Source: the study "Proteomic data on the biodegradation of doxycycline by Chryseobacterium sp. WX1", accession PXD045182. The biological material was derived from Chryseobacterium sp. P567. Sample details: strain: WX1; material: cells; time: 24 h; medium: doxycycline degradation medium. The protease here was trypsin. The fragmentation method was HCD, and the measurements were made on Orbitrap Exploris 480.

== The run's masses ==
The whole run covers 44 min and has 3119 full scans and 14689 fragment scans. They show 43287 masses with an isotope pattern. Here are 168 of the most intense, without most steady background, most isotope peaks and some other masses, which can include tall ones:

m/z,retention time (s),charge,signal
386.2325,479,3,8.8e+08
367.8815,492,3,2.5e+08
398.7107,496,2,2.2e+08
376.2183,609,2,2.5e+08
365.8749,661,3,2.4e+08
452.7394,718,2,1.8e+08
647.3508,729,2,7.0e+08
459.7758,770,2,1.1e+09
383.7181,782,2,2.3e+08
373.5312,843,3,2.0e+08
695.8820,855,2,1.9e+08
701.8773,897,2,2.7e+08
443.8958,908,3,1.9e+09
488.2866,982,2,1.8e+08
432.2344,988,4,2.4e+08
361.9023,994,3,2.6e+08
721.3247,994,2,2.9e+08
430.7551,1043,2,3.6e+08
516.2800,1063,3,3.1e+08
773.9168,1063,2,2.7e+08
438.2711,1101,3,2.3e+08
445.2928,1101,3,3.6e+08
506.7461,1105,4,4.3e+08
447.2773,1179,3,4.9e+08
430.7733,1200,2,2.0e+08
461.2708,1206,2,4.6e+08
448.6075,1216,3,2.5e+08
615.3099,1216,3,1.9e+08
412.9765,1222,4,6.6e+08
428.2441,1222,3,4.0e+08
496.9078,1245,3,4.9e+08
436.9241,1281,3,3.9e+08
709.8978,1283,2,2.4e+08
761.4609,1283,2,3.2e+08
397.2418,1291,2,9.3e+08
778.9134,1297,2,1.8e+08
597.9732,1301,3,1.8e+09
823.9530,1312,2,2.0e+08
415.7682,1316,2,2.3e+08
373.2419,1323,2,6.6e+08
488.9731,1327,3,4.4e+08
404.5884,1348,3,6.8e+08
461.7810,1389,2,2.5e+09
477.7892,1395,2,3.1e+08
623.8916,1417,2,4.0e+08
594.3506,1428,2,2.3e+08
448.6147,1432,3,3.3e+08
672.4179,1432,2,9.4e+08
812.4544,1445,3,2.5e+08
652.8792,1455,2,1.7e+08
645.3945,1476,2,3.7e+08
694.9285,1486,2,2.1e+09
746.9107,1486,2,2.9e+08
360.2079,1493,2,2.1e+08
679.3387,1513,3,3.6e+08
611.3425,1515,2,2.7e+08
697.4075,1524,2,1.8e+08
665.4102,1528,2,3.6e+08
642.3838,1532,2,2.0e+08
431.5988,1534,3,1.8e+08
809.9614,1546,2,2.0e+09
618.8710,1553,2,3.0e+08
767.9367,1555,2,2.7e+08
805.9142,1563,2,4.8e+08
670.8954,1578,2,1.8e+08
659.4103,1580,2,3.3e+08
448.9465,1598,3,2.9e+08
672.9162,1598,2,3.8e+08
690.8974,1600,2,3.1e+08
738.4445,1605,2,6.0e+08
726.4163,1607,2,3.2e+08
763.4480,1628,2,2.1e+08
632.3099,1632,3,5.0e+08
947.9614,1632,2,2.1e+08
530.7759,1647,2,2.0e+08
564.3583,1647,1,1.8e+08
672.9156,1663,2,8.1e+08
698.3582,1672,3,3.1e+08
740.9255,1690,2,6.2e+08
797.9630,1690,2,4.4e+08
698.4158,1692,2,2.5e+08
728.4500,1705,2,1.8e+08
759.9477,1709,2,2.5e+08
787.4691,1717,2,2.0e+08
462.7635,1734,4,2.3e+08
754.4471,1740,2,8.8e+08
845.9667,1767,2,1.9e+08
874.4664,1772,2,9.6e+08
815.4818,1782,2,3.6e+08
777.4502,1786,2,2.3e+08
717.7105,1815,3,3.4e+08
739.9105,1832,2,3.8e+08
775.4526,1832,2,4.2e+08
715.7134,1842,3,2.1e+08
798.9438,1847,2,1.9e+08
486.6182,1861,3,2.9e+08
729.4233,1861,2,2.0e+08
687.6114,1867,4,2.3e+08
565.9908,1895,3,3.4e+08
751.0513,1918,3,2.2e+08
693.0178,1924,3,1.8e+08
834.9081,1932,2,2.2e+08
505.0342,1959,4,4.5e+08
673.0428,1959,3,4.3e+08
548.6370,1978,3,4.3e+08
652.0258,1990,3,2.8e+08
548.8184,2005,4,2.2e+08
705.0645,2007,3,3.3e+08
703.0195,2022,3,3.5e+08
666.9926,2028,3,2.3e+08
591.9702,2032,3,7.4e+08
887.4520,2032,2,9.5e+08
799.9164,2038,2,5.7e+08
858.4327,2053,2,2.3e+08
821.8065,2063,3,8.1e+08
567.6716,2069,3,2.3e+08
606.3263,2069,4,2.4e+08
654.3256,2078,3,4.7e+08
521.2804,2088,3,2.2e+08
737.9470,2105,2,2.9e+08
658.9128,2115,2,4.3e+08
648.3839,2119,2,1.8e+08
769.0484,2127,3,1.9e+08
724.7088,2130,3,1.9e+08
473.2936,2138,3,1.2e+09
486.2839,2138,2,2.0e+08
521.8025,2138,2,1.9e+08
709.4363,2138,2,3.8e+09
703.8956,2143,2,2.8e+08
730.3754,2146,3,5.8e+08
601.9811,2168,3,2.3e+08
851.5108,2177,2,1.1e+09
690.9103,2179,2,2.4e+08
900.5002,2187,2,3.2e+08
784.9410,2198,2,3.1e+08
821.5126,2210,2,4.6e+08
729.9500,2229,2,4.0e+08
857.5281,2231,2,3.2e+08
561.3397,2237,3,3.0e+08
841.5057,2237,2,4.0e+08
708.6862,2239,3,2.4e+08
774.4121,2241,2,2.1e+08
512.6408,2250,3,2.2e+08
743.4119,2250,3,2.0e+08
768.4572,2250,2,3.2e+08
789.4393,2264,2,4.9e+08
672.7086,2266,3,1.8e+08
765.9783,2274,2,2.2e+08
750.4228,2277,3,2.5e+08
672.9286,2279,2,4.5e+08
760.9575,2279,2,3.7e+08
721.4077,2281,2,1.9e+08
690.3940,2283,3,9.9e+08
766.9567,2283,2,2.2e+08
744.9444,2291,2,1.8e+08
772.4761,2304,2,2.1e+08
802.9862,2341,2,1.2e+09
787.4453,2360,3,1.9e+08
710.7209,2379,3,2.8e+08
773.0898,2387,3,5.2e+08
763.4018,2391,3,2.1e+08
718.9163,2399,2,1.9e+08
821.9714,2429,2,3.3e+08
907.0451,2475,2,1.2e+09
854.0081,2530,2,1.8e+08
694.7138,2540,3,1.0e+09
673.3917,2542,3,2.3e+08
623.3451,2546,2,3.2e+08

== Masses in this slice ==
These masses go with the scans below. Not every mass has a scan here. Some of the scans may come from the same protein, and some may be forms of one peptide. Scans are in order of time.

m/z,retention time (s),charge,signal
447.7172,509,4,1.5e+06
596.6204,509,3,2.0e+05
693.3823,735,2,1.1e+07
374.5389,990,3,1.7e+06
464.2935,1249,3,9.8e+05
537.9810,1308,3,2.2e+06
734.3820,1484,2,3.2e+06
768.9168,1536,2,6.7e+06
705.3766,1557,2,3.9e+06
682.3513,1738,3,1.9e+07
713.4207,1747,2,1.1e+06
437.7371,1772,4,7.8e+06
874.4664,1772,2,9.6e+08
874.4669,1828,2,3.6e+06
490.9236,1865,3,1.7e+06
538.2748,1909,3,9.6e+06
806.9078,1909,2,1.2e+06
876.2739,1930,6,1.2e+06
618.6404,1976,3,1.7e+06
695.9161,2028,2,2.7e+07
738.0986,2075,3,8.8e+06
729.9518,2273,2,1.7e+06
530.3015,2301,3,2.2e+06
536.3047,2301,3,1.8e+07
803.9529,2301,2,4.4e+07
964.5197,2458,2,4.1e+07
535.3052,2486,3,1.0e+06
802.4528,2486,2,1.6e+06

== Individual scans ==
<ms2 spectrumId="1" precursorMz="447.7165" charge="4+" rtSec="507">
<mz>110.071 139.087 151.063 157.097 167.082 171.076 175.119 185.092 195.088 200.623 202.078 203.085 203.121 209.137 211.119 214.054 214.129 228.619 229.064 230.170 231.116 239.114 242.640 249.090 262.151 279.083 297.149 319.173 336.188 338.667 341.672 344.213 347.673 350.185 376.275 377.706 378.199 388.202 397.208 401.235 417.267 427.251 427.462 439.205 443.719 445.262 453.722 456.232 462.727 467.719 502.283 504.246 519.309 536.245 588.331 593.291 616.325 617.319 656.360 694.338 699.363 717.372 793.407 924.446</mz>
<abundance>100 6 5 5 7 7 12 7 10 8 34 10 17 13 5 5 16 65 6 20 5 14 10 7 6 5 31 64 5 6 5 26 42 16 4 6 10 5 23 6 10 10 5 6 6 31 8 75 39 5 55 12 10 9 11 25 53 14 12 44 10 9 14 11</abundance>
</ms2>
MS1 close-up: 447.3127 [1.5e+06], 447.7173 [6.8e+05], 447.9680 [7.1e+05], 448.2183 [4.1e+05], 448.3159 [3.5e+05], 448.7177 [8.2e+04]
Ions assigned:
y1: 175.12
y2: 262.15
y3: 319.17
y4: 456.23
y4++: 228.62
y5: 593.29
y5++: 297.15
y6: 694.34
y6++: 347.67
y7: 793.41
y7++: 397.21
y8: 924.45
y8++: 462.73
y9++: 536.25
b1: 344.21
b2: 445.26
b3: 502.28
b4: 616.33
b5: 717.37
y4-NH3: 439.21
y6-H2O++: 338.67
y7-H2O++: 388.20
y8-H2O++: 453.72
y9-CH4SO++: 504.25
b2-H2O: 427.25
b5-H2O: 699.36
a2: 417.27
a4: 588.33
internal-HG: 195.09
internal-MV-CO: 203.12
internal-TH-CO: 211.12
internal-MV: 231.12
internal-TH: 239.11
internal-TM[+15.9949]: 249.09
internal-M[+15.9949]M: 279.08
Imm-H: 110.07
cleaved tag: 230.17
Candidates:
1. [+229.1629]-NTGNTM[+15.9949]MVTHHGSR, probability 0.98

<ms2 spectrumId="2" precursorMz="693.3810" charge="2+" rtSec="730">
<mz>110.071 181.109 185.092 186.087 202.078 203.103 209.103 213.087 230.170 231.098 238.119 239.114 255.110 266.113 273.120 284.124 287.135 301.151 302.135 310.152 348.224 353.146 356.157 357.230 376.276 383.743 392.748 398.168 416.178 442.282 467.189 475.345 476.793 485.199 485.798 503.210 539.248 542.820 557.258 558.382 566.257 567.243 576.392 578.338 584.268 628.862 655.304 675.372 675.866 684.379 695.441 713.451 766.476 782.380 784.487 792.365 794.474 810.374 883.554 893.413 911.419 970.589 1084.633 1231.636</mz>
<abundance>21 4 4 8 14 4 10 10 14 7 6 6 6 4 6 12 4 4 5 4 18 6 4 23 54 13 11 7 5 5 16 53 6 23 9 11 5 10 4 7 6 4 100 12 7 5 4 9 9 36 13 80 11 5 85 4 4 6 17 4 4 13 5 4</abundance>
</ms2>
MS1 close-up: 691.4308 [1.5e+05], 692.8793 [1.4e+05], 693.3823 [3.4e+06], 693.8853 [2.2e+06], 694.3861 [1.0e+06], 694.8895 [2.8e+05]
Ions assigned:
y1: 376.28
y2: 475.35
y3: 576.39
y4: 713.45
y5: 784.49
y5++: 392.75
y6: 883.55
y6++: 442.28
y7: 970.59
y7++: 485.80
y8: 1084.63
y8++: 542.82
y9++: 578.34
y10++: 628.86
b2: 231.10
b3: 302.14
b4: 416.18
b5: 503.21
b8: 810.37
b9: 911.42
y3-H2O: 558.38
y4-H2O: 695.44
y5-H2O: 766.48
y5-H2O++: 383.74
y7-H2O++: 476.79
b2-H2O: 213.09
b3-H2O: 284.12
b4-H2O: 398.17
b5-H2O: 485.20
b6-H2O: 584.27
b7-H2O: 655.30
b8-H2O: 792.37
b9-H2O: 893.41
a2: 203.10
a8: 782.38
prec-H2O++: 684.38
internal-AH-CO: 181.11
internal-AN: 186.09
internal-AH: 209.10
internal-HT: 239.11
internal-ANS-H2O: 255.11
internal-ANS: 273.12
internal-TAN: 287.14
internal-NSV: 301.15
internal-AHT: 310.15
Imm-H: 110.07
cleaved tag: 230.17
Candidates:
1. ETANSVAHTVK[+229.1629], probability 0.99

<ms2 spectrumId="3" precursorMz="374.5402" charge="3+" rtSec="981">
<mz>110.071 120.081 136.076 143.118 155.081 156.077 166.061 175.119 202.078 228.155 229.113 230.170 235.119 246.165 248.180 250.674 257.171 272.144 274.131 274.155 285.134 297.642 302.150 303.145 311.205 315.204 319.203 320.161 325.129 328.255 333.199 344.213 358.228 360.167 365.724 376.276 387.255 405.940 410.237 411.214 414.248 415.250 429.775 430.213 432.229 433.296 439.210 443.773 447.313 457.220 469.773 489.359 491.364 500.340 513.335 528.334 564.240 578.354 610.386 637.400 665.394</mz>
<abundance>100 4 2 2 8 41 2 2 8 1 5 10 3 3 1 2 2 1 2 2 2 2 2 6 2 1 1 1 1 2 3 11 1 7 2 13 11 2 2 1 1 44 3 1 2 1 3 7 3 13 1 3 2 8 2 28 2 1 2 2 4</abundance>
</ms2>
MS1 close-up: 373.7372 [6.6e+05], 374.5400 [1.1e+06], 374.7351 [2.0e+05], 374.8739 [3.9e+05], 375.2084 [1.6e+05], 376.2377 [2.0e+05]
Ions assigned:
y1: 156.08
y2: 303.15
y3: 360.17
y4: 457.22
y4++: 229.11
y5++: 297.64
b1: 344.21
b2: 415.25
b3: 528.33
b4: 665.39
b4++: 333.20
b6++: 410.24
y2-H2O: 285.13
y4-H2O: 439.21
a2: 387.26
a3: 500.34
a4: 637.40
internal-PG: 155.08
internal-HP: 235.12
internal-PGF: 302.15
Imm-H: 110.07
Imm-F: 120.08
cleaved tag: 230.17
Candidates:
1. [+229.1629]-NAIHPGFH, probability 0.99

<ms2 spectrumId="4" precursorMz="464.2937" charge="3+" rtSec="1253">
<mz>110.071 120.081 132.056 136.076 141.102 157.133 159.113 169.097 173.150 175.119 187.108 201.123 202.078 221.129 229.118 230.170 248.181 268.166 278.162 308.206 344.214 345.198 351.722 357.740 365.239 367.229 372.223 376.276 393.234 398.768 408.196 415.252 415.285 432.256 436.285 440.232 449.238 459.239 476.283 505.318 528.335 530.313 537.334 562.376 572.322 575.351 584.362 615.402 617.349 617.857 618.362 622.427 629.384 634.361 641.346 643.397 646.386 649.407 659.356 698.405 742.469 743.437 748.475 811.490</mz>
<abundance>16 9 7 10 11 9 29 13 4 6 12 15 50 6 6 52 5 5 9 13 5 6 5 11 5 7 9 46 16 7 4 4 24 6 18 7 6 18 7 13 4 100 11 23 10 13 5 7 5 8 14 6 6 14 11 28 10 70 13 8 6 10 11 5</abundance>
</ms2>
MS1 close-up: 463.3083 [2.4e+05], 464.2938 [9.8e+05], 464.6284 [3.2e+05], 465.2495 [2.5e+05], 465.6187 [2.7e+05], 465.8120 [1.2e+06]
Ions assigned:
y1: 376.28
y3: 562.38
y4: 649.41
y5: 748.48
b2: 415.29
b3: 530.31
b4: 643.40
b5: 742.47
b6++: 415.25
b6-H2O: 811.49
a4: 615.40
cleaved tag: 230.17
Candidates:
1. GK[+229.1629]DIVSVSK[+229.1629], probability 0.99

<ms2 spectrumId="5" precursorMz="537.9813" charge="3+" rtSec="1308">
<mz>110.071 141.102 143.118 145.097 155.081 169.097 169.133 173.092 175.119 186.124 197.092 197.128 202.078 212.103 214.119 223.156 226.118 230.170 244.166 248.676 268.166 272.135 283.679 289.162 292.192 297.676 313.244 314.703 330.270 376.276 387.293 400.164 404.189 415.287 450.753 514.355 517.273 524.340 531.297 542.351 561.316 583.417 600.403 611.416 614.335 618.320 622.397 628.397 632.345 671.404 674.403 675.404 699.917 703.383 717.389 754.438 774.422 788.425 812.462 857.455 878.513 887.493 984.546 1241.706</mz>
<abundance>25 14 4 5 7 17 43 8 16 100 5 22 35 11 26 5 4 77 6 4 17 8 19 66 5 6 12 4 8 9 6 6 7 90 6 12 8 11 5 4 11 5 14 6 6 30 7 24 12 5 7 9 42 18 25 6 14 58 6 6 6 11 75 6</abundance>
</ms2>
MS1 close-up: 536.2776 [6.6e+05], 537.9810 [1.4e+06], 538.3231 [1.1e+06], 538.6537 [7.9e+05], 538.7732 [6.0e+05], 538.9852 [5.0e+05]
Ions assigned:
y1: 175.12
y2: 289.16
y3: 404.19
y4: 517.27
y5: 618.32
y6: 717.39
y7: 788.43
y8: 887.49
y9: 984.55
y10++: 671.40
y11++: 699.92
b2: 214.12
b4: 628.40
b4++: 314.70
y2-NH3: 272.14
b2-NH3: 197.09
a2: 186.12
a4: 600.40
internal-PV-CO: 169.13
internal-PV: 197.13
internal-PVA: 268.17
internal-GK[+229.1629]-CO: 387.29
internal-GK[+229.1629]: 415.29
internal-VGK[+229.1629]: 514.36
cleaved tag: 230.17
Candidates:
1. NVGK[+229.1629]PVAVTLDNR, probability 0.99

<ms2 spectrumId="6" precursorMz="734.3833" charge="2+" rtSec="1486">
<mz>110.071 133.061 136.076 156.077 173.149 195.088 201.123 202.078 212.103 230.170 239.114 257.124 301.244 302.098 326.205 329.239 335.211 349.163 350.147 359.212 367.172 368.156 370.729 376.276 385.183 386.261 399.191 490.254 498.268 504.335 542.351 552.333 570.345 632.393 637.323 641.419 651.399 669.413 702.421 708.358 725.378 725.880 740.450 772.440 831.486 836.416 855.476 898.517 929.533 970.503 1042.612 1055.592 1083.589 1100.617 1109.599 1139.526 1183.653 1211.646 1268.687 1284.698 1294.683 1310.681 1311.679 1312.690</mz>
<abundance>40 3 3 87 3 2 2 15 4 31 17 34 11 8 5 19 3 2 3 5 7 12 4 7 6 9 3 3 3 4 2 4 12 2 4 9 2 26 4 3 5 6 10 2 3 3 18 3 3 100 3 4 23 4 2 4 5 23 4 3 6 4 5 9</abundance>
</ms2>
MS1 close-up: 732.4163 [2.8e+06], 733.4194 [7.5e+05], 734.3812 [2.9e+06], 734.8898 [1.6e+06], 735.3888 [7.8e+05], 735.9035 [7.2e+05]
Ions assigned:
y1: 156.08
y2: 257.12
y3: 385.18
y4: 498.27
y11: 1139.53
b1: 329.24
b2: 386.26
b4: 570.35
b5: 669.41
b6: 740.45
b7: 855.48
b8: 970.50
b9: 1083.59
b10: 1211.65
b11: 1312.69
y2-H2O: 239.11
y3-H2O: 367.17
y3-NH3: 368.16
b4-H2O: 552.33
b5-H2O: 651.40
b11-H2O: 1294.68
a1: 301.24
a4: 542.35
a5: 641.42
a9: 1055.59
a10: 1183.65
a11: 1284.70
prec-H2O++: 725.38
prec-NH3++: 725.88
internal-ADD: 302.10
Imm-H: 110.07
cleaved tag: 230.17
Candidates:
1. [+229.1629]-VGPSVADDIQTH, probability 0.99

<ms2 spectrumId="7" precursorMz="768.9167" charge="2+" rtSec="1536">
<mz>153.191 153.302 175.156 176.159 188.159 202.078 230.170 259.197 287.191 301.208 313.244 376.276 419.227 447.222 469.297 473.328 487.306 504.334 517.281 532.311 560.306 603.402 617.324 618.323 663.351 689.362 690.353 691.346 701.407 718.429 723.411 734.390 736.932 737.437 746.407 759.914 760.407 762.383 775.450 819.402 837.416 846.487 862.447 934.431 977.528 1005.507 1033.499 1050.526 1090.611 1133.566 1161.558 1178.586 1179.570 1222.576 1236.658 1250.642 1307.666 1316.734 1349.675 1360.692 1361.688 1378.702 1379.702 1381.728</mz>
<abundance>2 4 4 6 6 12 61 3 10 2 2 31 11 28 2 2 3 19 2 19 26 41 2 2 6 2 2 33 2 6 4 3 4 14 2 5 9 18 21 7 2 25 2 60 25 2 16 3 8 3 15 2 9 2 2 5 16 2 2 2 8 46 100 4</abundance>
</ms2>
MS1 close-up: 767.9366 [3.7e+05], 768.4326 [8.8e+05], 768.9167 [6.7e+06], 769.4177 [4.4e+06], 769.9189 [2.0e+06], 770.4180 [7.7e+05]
Ions assigned:
y1: 376.28
y2: 504.33
y3: 603.40
y4: 718.43
y5: 775.45
y6: 846.49
y7: 977.53
y8: 1090.61
y9: 1250.64
b1: 287.19
b2: 447.22
b3: 560.31
b4: 691.35
b5: 762.38
b6: 819.40
b7: 934.43
b8: 1033.50
b9: 1161.56
y2-NH3: 487.31
y4-NH3: 701.41
a1: 259.20
a2: 419.23
a3: 532.31
a4: 663.35
a5: 734.39
a8: 1005.51
a9: 1133.57
prec-H2O++: 759.91
prec-NH3++: 760.41
cleaved tag: 230.17
Candidates:
1. [+229.1629]-GC[+57.0215]IMAGDVQK[+229.1629], probability 0.99

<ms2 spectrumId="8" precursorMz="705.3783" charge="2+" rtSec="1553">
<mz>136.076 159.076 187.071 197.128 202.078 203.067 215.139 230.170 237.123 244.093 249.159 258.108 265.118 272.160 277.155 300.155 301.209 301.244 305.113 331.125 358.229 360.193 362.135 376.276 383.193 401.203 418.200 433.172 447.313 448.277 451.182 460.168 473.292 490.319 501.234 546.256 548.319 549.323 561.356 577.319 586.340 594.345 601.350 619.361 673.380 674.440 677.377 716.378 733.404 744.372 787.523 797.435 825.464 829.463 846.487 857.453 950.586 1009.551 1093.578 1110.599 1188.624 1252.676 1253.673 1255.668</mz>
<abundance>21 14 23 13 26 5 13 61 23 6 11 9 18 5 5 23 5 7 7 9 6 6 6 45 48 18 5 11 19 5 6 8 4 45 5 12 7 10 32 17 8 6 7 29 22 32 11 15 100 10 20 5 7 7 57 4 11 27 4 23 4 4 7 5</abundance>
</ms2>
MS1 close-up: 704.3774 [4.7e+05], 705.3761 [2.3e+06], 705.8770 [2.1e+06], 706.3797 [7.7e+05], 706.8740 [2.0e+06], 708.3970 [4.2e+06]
Ions assigned:
y1: 376.28
y2: 490.32
y3: 619.36
y4: 733.40
y5: 846.49
y6: 1009.55
y7: 1110.60
b2: 187.07
b3: 300.16
b4: 401.20
y2-NH3: 473.29
y3-H2O: 601.35
y4-NH3: 716.38
y5-NH3: 829.46
y7-NH3: 1093.58
b4-H2O: 383.19
b5-H2O: 546.26
a2: 159.08
a3: 272.16
internal-IT-H2O: 197.13
internal-IT: 215.14
internal-TY-CO: 237.12
internal-NE: 244.09
internal-YI-CO: 249.16
internal-TY: 265.12
internal-YI: 277.16
Imm-Y: 136.08
cleaved tag: 230.17
Candidates:
1. DAITYINENK[+229.1629], probability 0.99

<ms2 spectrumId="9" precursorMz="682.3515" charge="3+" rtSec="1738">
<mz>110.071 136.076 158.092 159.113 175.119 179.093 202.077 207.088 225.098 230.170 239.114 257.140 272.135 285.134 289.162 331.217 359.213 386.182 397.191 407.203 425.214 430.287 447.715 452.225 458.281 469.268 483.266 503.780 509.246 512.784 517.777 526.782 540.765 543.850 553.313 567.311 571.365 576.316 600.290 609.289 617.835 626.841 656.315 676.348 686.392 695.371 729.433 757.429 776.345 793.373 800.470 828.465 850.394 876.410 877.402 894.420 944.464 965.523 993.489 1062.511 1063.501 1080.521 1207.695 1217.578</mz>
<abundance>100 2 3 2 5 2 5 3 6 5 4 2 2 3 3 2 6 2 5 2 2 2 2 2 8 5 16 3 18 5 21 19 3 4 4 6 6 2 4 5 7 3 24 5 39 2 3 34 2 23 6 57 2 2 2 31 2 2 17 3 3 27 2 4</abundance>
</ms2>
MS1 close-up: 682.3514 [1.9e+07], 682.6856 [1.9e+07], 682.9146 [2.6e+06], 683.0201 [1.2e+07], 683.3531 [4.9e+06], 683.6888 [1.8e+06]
Ions assigned:
y1: 175.12
y3: 289.16
y4: 452.23
y5: 509.25
y6: 656.32
y7: 793.37
y7++: 397.19
y8: 894.42
y8++: 447.72
y9: 993.49
y10: 1080.52
y10++: 540.77
y11: 1217.58
y11++: 609.29
b1: 359.21
b2: 458.28
b3: 571.37
b4: 686.39
b5: 757.43
b6: 828.47
b7: 965.52
b7++: 483.27
b8++: 526.78
b9++: 576.32
b10++: 626.84
b11++: 695.37
y1-NH3: 158.09
y3-NH3: 272.14
y7-NH3: 776.35
y8-H2O: 876.41
y8-NH3: 877.40
y10-H2O: 1062.51
y10-NH3: 1063.50
y11-H2O++: 600.29
b8-H2O++: 517.78
b9-H2O++: 567.31
b10-H2O++: 617.84
a1: 331.22
a2: 430.29
a5: 729.43
a6: 800.47
prec-H2O+++: 676.35
internal-HS-H2O: 207.09
internal-HS: 225.10
internal-TH: 239.11
internal-HF-CO: 257.14
internal-HF: 285.13
internal-THF: 386.18
internal-HSVT: 425.21
Imm-H: 110.07
Imm-Y: 136.08
cleaved tag: 230.17
Candidates:
1. [+229.1629]-EVLDAAHSVTHFGYGGR, probability 0.99

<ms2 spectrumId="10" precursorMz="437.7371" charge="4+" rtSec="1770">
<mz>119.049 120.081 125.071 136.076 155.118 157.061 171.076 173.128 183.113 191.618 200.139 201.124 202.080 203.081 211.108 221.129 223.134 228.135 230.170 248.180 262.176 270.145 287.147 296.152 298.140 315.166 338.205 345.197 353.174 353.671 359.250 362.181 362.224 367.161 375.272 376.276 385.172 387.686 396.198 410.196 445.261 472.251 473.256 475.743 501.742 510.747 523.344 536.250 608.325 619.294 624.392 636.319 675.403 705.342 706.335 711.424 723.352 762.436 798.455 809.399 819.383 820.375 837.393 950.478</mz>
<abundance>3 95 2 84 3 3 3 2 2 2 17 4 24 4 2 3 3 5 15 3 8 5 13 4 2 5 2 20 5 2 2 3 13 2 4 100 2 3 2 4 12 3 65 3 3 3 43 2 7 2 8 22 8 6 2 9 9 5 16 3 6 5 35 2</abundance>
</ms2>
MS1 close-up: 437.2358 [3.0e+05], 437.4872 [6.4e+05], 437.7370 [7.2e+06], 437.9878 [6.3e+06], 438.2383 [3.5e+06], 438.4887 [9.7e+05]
Ions assigned:
y1: 376.28
y2: 523.34
y2++: 262.18
y3: 624.39
y4: 711.42
y5: 798.46
b1: 345.20
b2: 473.26
b3: 636.32
b4: 723.35
b5: 837.39
b6: 950.48
y1-NH3: 359.25
b3-NH3: 619.29
b4-H2O: 705.34
b5-H2O: 819.38
b5-NH3: 820.38
a2: 445.26
a3: 608.33
a5: 809.40
internal-IS-CO: 173.13
internal-IS-H2O: 183.11
internal-NI-CO: 200.14
internal-IS: 201.12
internal-SN: 202.08
internal-NI: 228.14
internal-SNI: 315.17
Imm-F: 120.08
Imm-Y: 136.08
cleaved tag: 230.17
Candidates:
1. [+229.1629]-DQYSNISSTFK[+229.1629], probability 0.99

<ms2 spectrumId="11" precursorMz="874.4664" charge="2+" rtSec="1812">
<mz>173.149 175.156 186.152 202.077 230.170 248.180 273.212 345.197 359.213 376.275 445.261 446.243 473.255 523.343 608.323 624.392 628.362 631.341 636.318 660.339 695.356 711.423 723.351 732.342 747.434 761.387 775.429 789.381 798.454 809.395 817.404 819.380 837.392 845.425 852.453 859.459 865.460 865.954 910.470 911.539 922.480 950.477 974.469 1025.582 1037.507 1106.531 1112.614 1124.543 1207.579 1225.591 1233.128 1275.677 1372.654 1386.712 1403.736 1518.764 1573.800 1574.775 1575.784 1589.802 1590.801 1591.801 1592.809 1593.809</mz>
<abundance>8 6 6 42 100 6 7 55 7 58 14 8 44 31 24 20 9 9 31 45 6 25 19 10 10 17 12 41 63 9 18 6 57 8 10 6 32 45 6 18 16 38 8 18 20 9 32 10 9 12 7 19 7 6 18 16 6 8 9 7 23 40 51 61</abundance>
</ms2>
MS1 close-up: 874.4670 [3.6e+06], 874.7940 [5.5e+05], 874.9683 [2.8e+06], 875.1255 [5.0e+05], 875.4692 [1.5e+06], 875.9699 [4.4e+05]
The same neutral mass as scan 10, at another charge. Shared peaks include that scan's b4, b5, b6, y1, y2, y3, y4 and y5.
Ions assigned:
y1: 376.28
y2: 523.34
y3: 624.39
y4: 711.42
y5: 798.45
y6: 911.54
y7: 1025.58
y8: 1112.61
y9: 1275.68
y10: 1403.74
b1: 345.20
b2: 473.26
b3: 636.32
b4: 723.35
b5: 837.39
b6: 950.48
b7: 1037.51
b8: 1124.54
b9: 1225.59
b10: 1372.65
y10-NH3: 1386.71
b5-H2O: 819.38
b8-H2O: 1106.53
b9-H2O: 1207.58
a2: 445.26
a3: 608.32
a4: 695.36
a5: 809.40
a6: 922.48
prec-H2O++: 865.46
prec-NH3++: 865.95
cleaved tag: 230.17
Candidates:
1. [+229.1629]-DQYSNISSTFK[+229.1629], probability 0.99

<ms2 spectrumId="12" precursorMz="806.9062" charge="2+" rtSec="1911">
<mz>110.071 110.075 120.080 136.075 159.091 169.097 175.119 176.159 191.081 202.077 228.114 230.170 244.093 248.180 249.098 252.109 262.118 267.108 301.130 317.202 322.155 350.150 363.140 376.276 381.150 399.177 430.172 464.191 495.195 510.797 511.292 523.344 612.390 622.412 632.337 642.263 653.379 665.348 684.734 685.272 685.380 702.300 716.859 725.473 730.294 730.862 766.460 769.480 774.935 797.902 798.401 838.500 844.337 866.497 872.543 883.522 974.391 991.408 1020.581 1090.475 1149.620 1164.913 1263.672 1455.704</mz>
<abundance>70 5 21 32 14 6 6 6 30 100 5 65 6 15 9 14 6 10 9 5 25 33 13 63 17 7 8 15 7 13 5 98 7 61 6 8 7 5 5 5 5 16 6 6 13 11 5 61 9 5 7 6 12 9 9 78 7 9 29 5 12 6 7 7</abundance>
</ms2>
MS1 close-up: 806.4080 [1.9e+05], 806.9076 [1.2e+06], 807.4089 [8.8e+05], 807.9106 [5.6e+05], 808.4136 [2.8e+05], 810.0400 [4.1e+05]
Ions assigned:
y1: 376.28
y2: 523.34
y3: 622.41
y4: 769.48
y5: 883.52
y6: 1020.58
y6++: 510.80
y7: 1149.62
y8: 1263.67
y8++: 632.34
b2: 350.15
b3: 464.19
b5: 730.29
b6: 844.34
b7: 991.41
b8: 1090.48
y5-NH3: 866.50
y9-NH3++: 716.86
a2: 322.16
a5: 702.30
prec-H2O++: 797.90
prec-NH3++: 798.40
internal-NE: 244.09
internal-EH-H2O: 249.10
internal-HN: 252.11
internal-NF: 262.12
internal-EH: 267.11
internal-WN: 301.13
internal-NEH-H2O: 363.14
internal-NEH: 381.15
internal-HNF: 399.18
internal-WNE: 430.17
internal-NEHN: 495.20
Imm-H: 110.07
Imm-F: 120.08
Imm-Y: 136.08
Imm-W: 159.09
cleaved tag: 230.17
Candidates:
1. YWNEHNFVFK[+229.1629], probability 0.99

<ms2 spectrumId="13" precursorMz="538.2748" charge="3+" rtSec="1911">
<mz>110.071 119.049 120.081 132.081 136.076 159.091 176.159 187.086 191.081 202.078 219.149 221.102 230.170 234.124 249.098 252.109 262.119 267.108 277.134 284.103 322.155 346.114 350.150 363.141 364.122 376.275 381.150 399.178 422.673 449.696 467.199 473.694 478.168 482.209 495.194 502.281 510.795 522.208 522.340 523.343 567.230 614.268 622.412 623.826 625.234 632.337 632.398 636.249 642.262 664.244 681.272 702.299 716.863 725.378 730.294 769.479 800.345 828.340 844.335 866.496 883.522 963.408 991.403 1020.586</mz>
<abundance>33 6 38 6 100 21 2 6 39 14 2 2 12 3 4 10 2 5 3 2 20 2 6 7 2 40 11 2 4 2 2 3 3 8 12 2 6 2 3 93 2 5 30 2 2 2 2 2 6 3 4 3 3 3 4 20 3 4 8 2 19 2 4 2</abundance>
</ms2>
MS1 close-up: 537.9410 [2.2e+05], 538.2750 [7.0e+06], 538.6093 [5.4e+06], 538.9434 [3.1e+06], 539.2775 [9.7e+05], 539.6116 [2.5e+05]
The same neutral mass as scan 12, at another charge and at about the same time. Shared peaks include that scan's y1, y2, y3, y4, y5, y6, y6++ and y8++.
Ions assigned:
y1: 376.28
y2: 523.34
y3: 622.41
y4: 769.48
y5: 883.52
y6: 1020.59
y6++: 510.80
y8++: 632.34
y9++: 725.38
b2: 350.15
b5: 730.29
b6: 844.34
b6++: 422.67
b7: 991.40
y5-NH3: 866.50
y6-NH3++: 502.28
y8-NH3++: 623.83
y9-NH3++: 716.86
a2: 322.16
a5: 702.30
a7: 963.41
internal-NF-CO: 234.12
internal-EH-H2O: 249.10
internal-HN: 252.11
internal-NF: 262.12
internal-EH: 267.11
internal-NEH-H2O: 363.14
internal-NEH: 381.15
internal-HNF: 399.18
internal-NEHN: 495.19
internal-WNEH: 567.23
Imm-H: 110.07
Imm-F: 120.08
Imm-Y: 136.08
Imm-W: 159.09
cleaved tag: 230.17
Candidates:
1. YWNEHNFVFK[+229.1629], probability 0.99

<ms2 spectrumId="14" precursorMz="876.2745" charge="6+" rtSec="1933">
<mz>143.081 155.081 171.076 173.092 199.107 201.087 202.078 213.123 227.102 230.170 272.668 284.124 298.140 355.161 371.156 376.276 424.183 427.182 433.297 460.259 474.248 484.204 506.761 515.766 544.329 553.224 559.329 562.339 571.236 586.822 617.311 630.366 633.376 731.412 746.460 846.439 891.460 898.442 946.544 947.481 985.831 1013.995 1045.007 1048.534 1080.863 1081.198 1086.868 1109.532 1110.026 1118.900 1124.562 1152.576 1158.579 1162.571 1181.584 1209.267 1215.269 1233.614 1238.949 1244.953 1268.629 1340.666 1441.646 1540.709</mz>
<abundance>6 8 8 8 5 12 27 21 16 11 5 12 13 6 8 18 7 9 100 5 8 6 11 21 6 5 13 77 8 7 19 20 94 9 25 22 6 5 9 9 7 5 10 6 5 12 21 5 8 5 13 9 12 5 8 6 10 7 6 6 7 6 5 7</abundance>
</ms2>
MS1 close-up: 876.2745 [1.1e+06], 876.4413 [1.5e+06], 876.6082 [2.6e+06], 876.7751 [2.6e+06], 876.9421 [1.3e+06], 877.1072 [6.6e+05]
Ions assigned: no assignments
Candidates: unknown

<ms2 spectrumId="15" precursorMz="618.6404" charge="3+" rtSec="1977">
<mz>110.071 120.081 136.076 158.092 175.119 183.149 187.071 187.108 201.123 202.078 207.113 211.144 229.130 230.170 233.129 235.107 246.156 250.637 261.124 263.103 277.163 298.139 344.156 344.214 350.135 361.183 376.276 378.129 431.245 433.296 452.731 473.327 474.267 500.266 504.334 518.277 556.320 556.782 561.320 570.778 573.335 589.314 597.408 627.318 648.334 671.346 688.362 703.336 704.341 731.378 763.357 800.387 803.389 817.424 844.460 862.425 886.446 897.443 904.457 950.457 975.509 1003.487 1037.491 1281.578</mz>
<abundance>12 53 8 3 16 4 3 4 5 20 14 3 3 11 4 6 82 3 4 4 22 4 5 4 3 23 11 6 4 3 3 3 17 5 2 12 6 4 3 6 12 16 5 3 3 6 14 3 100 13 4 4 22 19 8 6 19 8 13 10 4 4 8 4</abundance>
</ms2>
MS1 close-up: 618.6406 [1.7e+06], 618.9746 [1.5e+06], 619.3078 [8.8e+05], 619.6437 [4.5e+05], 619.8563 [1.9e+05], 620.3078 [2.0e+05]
Ions assigned:
y1: 175.12
y2: 246.16
y3: 361.18
y4: 474.27
y5: 573.34
y6: 688.36
y7: 803.39
y8: 950.46
y9: 1037.49
b1: 344.21
b2: 431.25
b3: 518.28
b4: 589.31
b5: 704.34
b6: 817.42
b7: 904.46
b10: 1281.58
y1-NH3: 158.09
y2-NH3: 229.13
y3-NH3: 344.16
y13-H2O++: 703.34
b3-H2O: 500.27
b7-H2O: 886.45
a4: 561.32
internal-AD: 187.07
internal-LS: 201.12
internal-SF-CO: 207.11
internal-SF: 235.11
internal-FD: 263.10
internal-SFD: 350.14
internal-FDD: 378.13
Imm-F: 120.08
cleaved tag: 230.17
Candidates:
1. [+229.1629]-NSSADLSFDDVIN[+0.9840]AR, probability 0.99

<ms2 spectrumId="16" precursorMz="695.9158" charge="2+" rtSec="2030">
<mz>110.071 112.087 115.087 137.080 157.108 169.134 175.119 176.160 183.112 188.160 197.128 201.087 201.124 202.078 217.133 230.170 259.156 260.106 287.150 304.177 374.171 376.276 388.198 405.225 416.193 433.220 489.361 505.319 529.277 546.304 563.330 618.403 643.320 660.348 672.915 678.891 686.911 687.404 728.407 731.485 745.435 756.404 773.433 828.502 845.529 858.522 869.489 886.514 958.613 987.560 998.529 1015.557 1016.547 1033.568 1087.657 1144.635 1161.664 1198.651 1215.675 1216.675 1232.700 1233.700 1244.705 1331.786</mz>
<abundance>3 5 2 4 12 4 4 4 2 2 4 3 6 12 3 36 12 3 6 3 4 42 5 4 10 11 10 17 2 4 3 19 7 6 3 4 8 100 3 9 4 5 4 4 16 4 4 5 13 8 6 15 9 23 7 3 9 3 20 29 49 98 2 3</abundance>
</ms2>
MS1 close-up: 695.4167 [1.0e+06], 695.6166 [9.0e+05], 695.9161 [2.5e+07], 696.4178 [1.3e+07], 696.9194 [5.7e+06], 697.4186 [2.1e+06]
Ions assigned:
y1: 376.28
y2: 505.32
y3: 618.40
y4: 731.49
y5: 845.53
y6: 958.61
y7: 1087.66
b2: 304.18
b3: 433.22
b4: 546.30
b5: 660.35
b6: 773.43
b7: 886.51
b8: 1015.56
y5-NH3: 828.50
b2-NH3: 287.15
b3-NH3: 416.19
b4-NH3: 529.28
b5-NH3: 643.32
b6-NH3: 756.40
b7-NH3: 869.49
b8-NH3: 998.53
a3: 405.23
a6: 745.44
a7: 858.52
a8: 987.56
prec-H2O++: 686.91
prec-NH3++: 687.40
Imm-R-NH3: 112.09
cleaved tag: 230.17
Candidates:
1. RFEINLLEK[+229.1629], probability 0.99

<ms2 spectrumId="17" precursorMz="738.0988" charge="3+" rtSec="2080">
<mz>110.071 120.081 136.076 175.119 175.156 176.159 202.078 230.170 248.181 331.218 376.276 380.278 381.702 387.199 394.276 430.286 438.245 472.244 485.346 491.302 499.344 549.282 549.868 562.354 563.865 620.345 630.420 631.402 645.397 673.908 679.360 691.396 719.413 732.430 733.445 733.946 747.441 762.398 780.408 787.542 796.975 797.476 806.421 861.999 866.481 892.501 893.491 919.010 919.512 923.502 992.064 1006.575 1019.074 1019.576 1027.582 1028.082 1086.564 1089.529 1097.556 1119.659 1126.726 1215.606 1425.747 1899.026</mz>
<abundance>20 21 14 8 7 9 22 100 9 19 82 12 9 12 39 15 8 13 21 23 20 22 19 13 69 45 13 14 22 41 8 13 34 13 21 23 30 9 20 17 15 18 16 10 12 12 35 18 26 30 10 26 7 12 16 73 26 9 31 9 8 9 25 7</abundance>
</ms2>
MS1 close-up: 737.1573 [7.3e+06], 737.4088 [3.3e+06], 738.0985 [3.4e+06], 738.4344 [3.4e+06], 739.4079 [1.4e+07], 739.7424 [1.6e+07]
Ions assigned:
y1: 376.28
y2: 491.30
y3: 620.35
y4: 719.41
y5: 866.48
y6: 923.50
y7: 1086.56
y8: 1215.61
y10: 1425.75
b1: 331.22
b2: 430.29
b3: 787.54
b3++: 394.28
b5++: 499.34
b6: 1126.73
b6++: 563.87
b7++: 645.40
b8++: 673.91
b9++: 747.44
b10++: 796.98
b12++: 919.01
prec-NH3+++: 732.43
Imm-F: 120.08
Imm-Y: 136.08
cleaved tag: 230.17
b10++ iso1: 797.48
b12++ iso1: 919.51
Candidates:
1. [+229.1629]-TVK[+229.1629]PLEYGFVEDK[+229.1629], probability 0.99

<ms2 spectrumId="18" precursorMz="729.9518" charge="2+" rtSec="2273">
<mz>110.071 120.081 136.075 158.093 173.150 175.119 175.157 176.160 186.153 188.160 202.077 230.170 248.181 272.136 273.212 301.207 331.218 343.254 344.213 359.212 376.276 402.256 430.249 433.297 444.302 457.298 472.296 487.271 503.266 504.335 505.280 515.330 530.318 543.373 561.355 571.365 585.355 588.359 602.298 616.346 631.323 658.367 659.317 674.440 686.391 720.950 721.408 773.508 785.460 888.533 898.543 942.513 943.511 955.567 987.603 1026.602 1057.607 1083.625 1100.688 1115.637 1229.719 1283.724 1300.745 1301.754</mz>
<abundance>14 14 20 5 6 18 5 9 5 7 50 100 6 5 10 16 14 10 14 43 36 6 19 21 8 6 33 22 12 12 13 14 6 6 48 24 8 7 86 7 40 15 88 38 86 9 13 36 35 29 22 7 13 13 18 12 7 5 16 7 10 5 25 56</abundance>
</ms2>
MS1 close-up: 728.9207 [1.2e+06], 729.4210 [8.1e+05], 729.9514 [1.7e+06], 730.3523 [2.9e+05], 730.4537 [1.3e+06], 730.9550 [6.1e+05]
Ions assigned:
y1: 376.28
y2: 433.30
y3: 504.34
y4: 561.36
y5: 674.44
y6: 773.51
y7: 888.53
y8: 987.60
y9: 1100.69
b1: 359.21
b2: 472.30
b3: 571.37
b4: 686.39
b5: 785.46
b6: 898.54
b7: 955.57
b8: 1026.60
b9: 1083.63
a1: 331.22
a2: 444.30
a3: 543.37
prec-H2O++: 720.95
cleaved tag: 230.17
Candidates:
1. [+229.1629]-ELVDVLGAGK[+229.1629], probability 0.99

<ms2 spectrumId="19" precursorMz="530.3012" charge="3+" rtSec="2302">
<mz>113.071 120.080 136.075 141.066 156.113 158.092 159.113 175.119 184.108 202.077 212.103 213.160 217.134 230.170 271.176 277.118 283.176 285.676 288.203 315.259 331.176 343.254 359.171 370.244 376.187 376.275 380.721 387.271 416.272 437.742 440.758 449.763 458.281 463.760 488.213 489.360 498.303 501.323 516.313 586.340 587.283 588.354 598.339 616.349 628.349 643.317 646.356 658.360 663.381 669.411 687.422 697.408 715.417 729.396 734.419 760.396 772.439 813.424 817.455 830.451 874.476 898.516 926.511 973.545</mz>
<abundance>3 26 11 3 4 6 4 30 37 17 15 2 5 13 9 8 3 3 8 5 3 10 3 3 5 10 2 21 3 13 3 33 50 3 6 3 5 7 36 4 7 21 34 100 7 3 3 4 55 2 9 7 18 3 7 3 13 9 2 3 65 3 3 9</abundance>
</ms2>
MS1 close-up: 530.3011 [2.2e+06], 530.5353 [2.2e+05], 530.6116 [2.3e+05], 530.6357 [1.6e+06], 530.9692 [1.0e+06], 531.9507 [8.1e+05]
Ions assigned:
y1: 175.12
y2: 288.20
y3: 387.27
y4: 516.31
y5: 663.38
y6: 734.42
y7: 817.46
y8: 874.48
y8++: 437.74
y9: 973.55
b1: 343.25
b2: 458.28
b4: 616.35
b5: 715.42
b6: 772.44
b8: 926.51
y1-NH3: 158.09
y2-NH3: 271.18
y3-NH3: 370.24
y4-H2O: 498.30
y5-NH3: 646.36
b4-H2O: 598.34
b5-H2O: 697.41
a1: 315.26
a3: 501.32
a4: 588.35
a5: 687.42
a8: 898.52
internal-GT[-18.0106]-CO: 113.07
internal-GT[-18.0106]: 141.07
internal-GT[-18.0106]A: 212.10
internal-VI: 213.16
internal-FE: 277.12
internal-GT[-18.0106]AF: 359.17
internal-FEV: 376.19
Imm-F: 120.08
cleaved tag: 230.17
Candidates:
1. [+229.1629]-IDASVGT[-18.0106]AFEVIR, probability 0.90

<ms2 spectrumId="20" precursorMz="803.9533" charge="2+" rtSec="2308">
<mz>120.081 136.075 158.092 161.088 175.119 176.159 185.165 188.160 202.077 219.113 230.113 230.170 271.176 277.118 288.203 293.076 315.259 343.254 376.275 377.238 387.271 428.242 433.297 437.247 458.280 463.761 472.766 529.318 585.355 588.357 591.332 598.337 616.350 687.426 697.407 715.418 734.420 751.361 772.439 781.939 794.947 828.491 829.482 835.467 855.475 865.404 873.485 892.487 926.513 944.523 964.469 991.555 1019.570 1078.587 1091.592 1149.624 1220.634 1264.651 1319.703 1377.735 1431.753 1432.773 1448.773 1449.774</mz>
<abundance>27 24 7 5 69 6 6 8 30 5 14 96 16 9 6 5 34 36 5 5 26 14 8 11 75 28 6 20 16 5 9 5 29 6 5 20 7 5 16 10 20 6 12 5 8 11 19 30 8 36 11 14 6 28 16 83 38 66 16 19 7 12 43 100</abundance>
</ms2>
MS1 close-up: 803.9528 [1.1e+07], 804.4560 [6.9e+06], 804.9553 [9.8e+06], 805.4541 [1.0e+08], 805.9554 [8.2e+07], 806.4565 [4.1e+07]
Compared with scan 19, this peptide measures about 18.01 Da heavier. Recurring here: that scan's b2, b4, b5, b6, y1, y2, y3 and y6. Shifted by that mass: scan 19's b8 to 944.52, y7 to 835.47, y8 to 892.49, y9 to 991.56.
Ions assigned:
y1: 175.12
y2: 288.20
y3: 387.27
y6: 734.42
y7: 835.47
y8: 892.49
y9: 991.56
y10: 1078.59
y11: 1149.62
y12: 1264.65
b1: 343.25
b2: 458.28
b3: 529.32
b4: 616.35
b5: 715.42
b6: 772.44
b7: 873.49
b8: 944.52
b9: 1091.59
b10: 1220.63
b11: 1319.70
y1-NH3: 158.09
y2-NH3: 271.18
b4-H2O: 598.34
b5-H2O: 697.41
b7-H2O: 855.48
b8-H2O: 926.51
a1: 315.26
a4: 588.36
a5: 687.43
prec-H2O++: 794.95
internal-AF: 219.11
internal-GTA: 230.11
internal-FE: 277.12
Imm-F: 120.08
cleaved tag: 230.17
Candidates:
1. [+229.1629]-IDASVGTAFEVIR, probability 0.99

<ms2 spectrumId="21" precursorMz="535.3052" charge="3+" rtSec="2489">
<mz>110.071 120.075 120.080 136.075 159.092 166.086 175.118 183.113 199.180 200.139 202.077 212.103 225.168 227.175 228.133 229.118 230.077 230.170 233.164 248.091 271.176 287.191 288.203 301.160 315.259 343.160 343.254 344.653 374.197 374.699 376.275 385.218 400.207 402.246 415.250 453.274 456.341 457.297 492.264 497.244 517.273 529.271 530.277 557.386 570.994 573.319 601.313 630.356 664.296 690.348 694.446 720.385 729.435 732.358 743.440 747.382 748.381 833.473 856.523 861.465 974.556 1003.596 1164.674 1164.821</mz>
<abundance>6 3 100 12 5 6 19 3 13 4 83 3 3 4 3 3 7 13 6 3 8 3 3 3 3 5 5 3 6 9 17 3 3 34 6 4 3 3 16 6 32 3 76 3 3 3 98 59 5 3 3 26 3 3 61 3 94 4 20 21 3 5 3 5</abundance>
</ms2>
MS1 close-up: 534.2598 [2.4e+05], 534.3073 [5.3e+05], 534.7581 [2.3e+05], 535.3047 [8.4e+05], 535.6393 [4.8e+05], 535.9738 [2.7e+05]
Ions assigned:
y1: 175.12
y2: 288.20
y3: 402.25
y4: 517.27
y5: 630.36
y6: 743.44
y7: 856.52
y8: 1003.60
b1: 287.19
b2: 415.25
b3: 530.28
b4: 601.31
b5: 748.38
b6: 861.47
b7: 974.56
y2-NH3: 271.18
y3-NH3: 385.22
a4: 573.32
a5: 720.39
a6: 833.47
internal-II-CO: 199.18
internal-NI-CO: 200.14
internal-II: 227.18
internal-NI: 228.13
internal-LD: 229.12
internal-DN: 230.08
internal-LDN: 343.16
Imm-F: 120.08
cleaved tag: 230.17
Candidates:
1. [+229.1629]-GQDAFIILDNIR, probability 0.99

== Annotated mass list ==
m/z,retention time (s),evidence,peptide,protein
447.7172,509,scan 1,[+229.1629]-NTGNTM[+15.9949]MVTHHGSR,3'-phosphate/5'-hydroxy nucleic acid ligase (A0A411DQJ7)
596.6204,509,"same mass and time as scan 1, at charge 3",[+229.1629]-NTGNTM[+15.9949]MVTHHGSR,3'-phosphate/5'-hydroxy nucleic acid ligase (A0A411DQJ7)
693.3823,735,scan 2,ETANSVAHTVK[+229.1629],YtxH domain-containing protein (A0A411DTI9)
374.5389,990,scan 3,[+229.1629]-NAIHPGFH,3'-phosphate/5'-hydroxy nucleic acid ligase (A0A411DQJ7)
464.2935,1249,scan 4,GK[+229.1629]DIVSVSK[+229.1629],3-hydroxyacyl-CoA dehydrogenase/enoyl-CoA hydratase family protein (A0A411DTQ5)
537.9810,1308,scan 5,NVGK[+229.1629]PVAVTLDNR,secD
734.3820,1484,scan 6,[+229.1629]-VGPSVADDIQTH,secD
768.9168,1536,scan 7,[+229.1629]-GC[+57.0215]IMAGDVQK[+229.1629],3'-phosphate/5'-hydroxy nucleic acid ligase (A0A411DQJ7)
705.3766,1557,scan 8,DAITYINENK[+229.1629],3'-phosphate/5'-hydroxy nucleic acid ligase (A0A411DQJ7)
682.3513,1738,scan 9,[+229.1629]-EVLDAAHSVTHFGYGGR,a variant or close relative of 3'-phosphate/5'-hydroxy nucleic acid ligase (A0A411DQJ7)
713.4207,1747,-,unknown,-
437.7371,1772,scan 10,[+229.1629]-DQYSNISSTFK[+229.1629],YtxH domain-containing protein (A0A411DTI9)
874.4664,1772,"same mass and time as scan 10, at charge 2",[+229.1629]-DQYSNISSTFK[+229.1629],YtxH domain-containing protein (A0A411DTI9)
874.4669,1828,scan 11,[+229.1629]-DQYSNISSTFK[+229.1629],YtxH domain-containing protein (A0A411DTI9)
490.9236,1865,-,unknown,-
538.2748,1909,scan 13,YWNEHNFVFK[+229.1629],a variant or close relative of 3'-phosphate/5'-hydroxy nucleic acid ligase (A0A411DQJ7)
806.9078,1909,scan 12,YWNEHNFVFK[+229.1629],a variant or close relative of 3'-phosphate/5'-hydroxy nucleic acid ligase (A0A411DQJ7)
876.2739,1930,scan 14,unknown,-
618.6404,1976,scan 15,[+229.1629]-NSSADLSFDDVIN[+0.9840]AR,a variant or close relative of gldN
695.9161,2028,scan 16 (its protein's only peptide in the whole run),RFEINLLEK[+229.1629],rpmB (rests on one peptide)
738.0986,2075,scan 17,[+229.1629]-TVK[+229.1629]PLEYGFVEDK[+229.1629],gldN
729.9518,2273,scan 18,[+229.1629]-ELVDVLGAGK[+229.1629],secD
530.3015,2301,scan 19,[+229.1629]-IDASVGT[-18.0106]AFEVIR,secD
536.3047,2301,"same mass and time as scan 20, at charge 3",[+229.1629]-IDASVGTAFEVIR,secD
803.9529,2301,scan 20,[+229.1629]-IDASVGTAFEVIR,secD
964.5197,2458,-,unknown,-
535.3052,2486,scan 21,[+229.1629]-GQDAFIILDNIR,3-hydroxyacyl-CoA dehydrogenase/enoyl-CoA hydratase family protein (A0A411DTQ5)
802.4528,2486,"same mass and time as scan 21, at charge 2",[+229.1629]-GQDAFIILDNIR,3-hydroxyacyl-CoA dehydrogenase/enoyl-CoA hydratase family protein (A0A411DTQ5)

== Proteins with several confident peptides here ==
- Scans 1, 3, 7, 8, 9, 12 and 13: 6 peptides of 3'-phosphate/5'-hydroxy nucleic acid ligase (EU348_16235, A0A411DQJ7, Chryseobacterium indologenes) or of its close relatives.
- Scans 2, 10 and 11: 2 peptides of YtxH domain-containing protein (EU348_22025, A0A411DTI9, Chryseobacterium indologenes). These scans cover residues 65-86 of its 116 residues.
- Scans 4 and 21: 2 peptides of 3-hydroxyacyl-CoA dehydrogenase/enoyl-CoA hydratase family protein (EU348_21955, A0A411DTQ5, Chryseobacterium indologenes). These scans cover residues 463-474 and 674-682 of its 797 residues.
- Scans 5, 6, 18, 19 and 20: 4 peptides of Multifunctional fusion protein (secD, A0A411DM27, Chryseobacterium indologenes). These scans cover residues 179-191, 387-399, 428-437 and 774-785 of its 969 residues.
- Scans 15 and 17: 2 peptides of Gliding motility protein GldN (gldN, A0A5R9PSZ0, Chryseobacterium indologenes) or of its close relatives.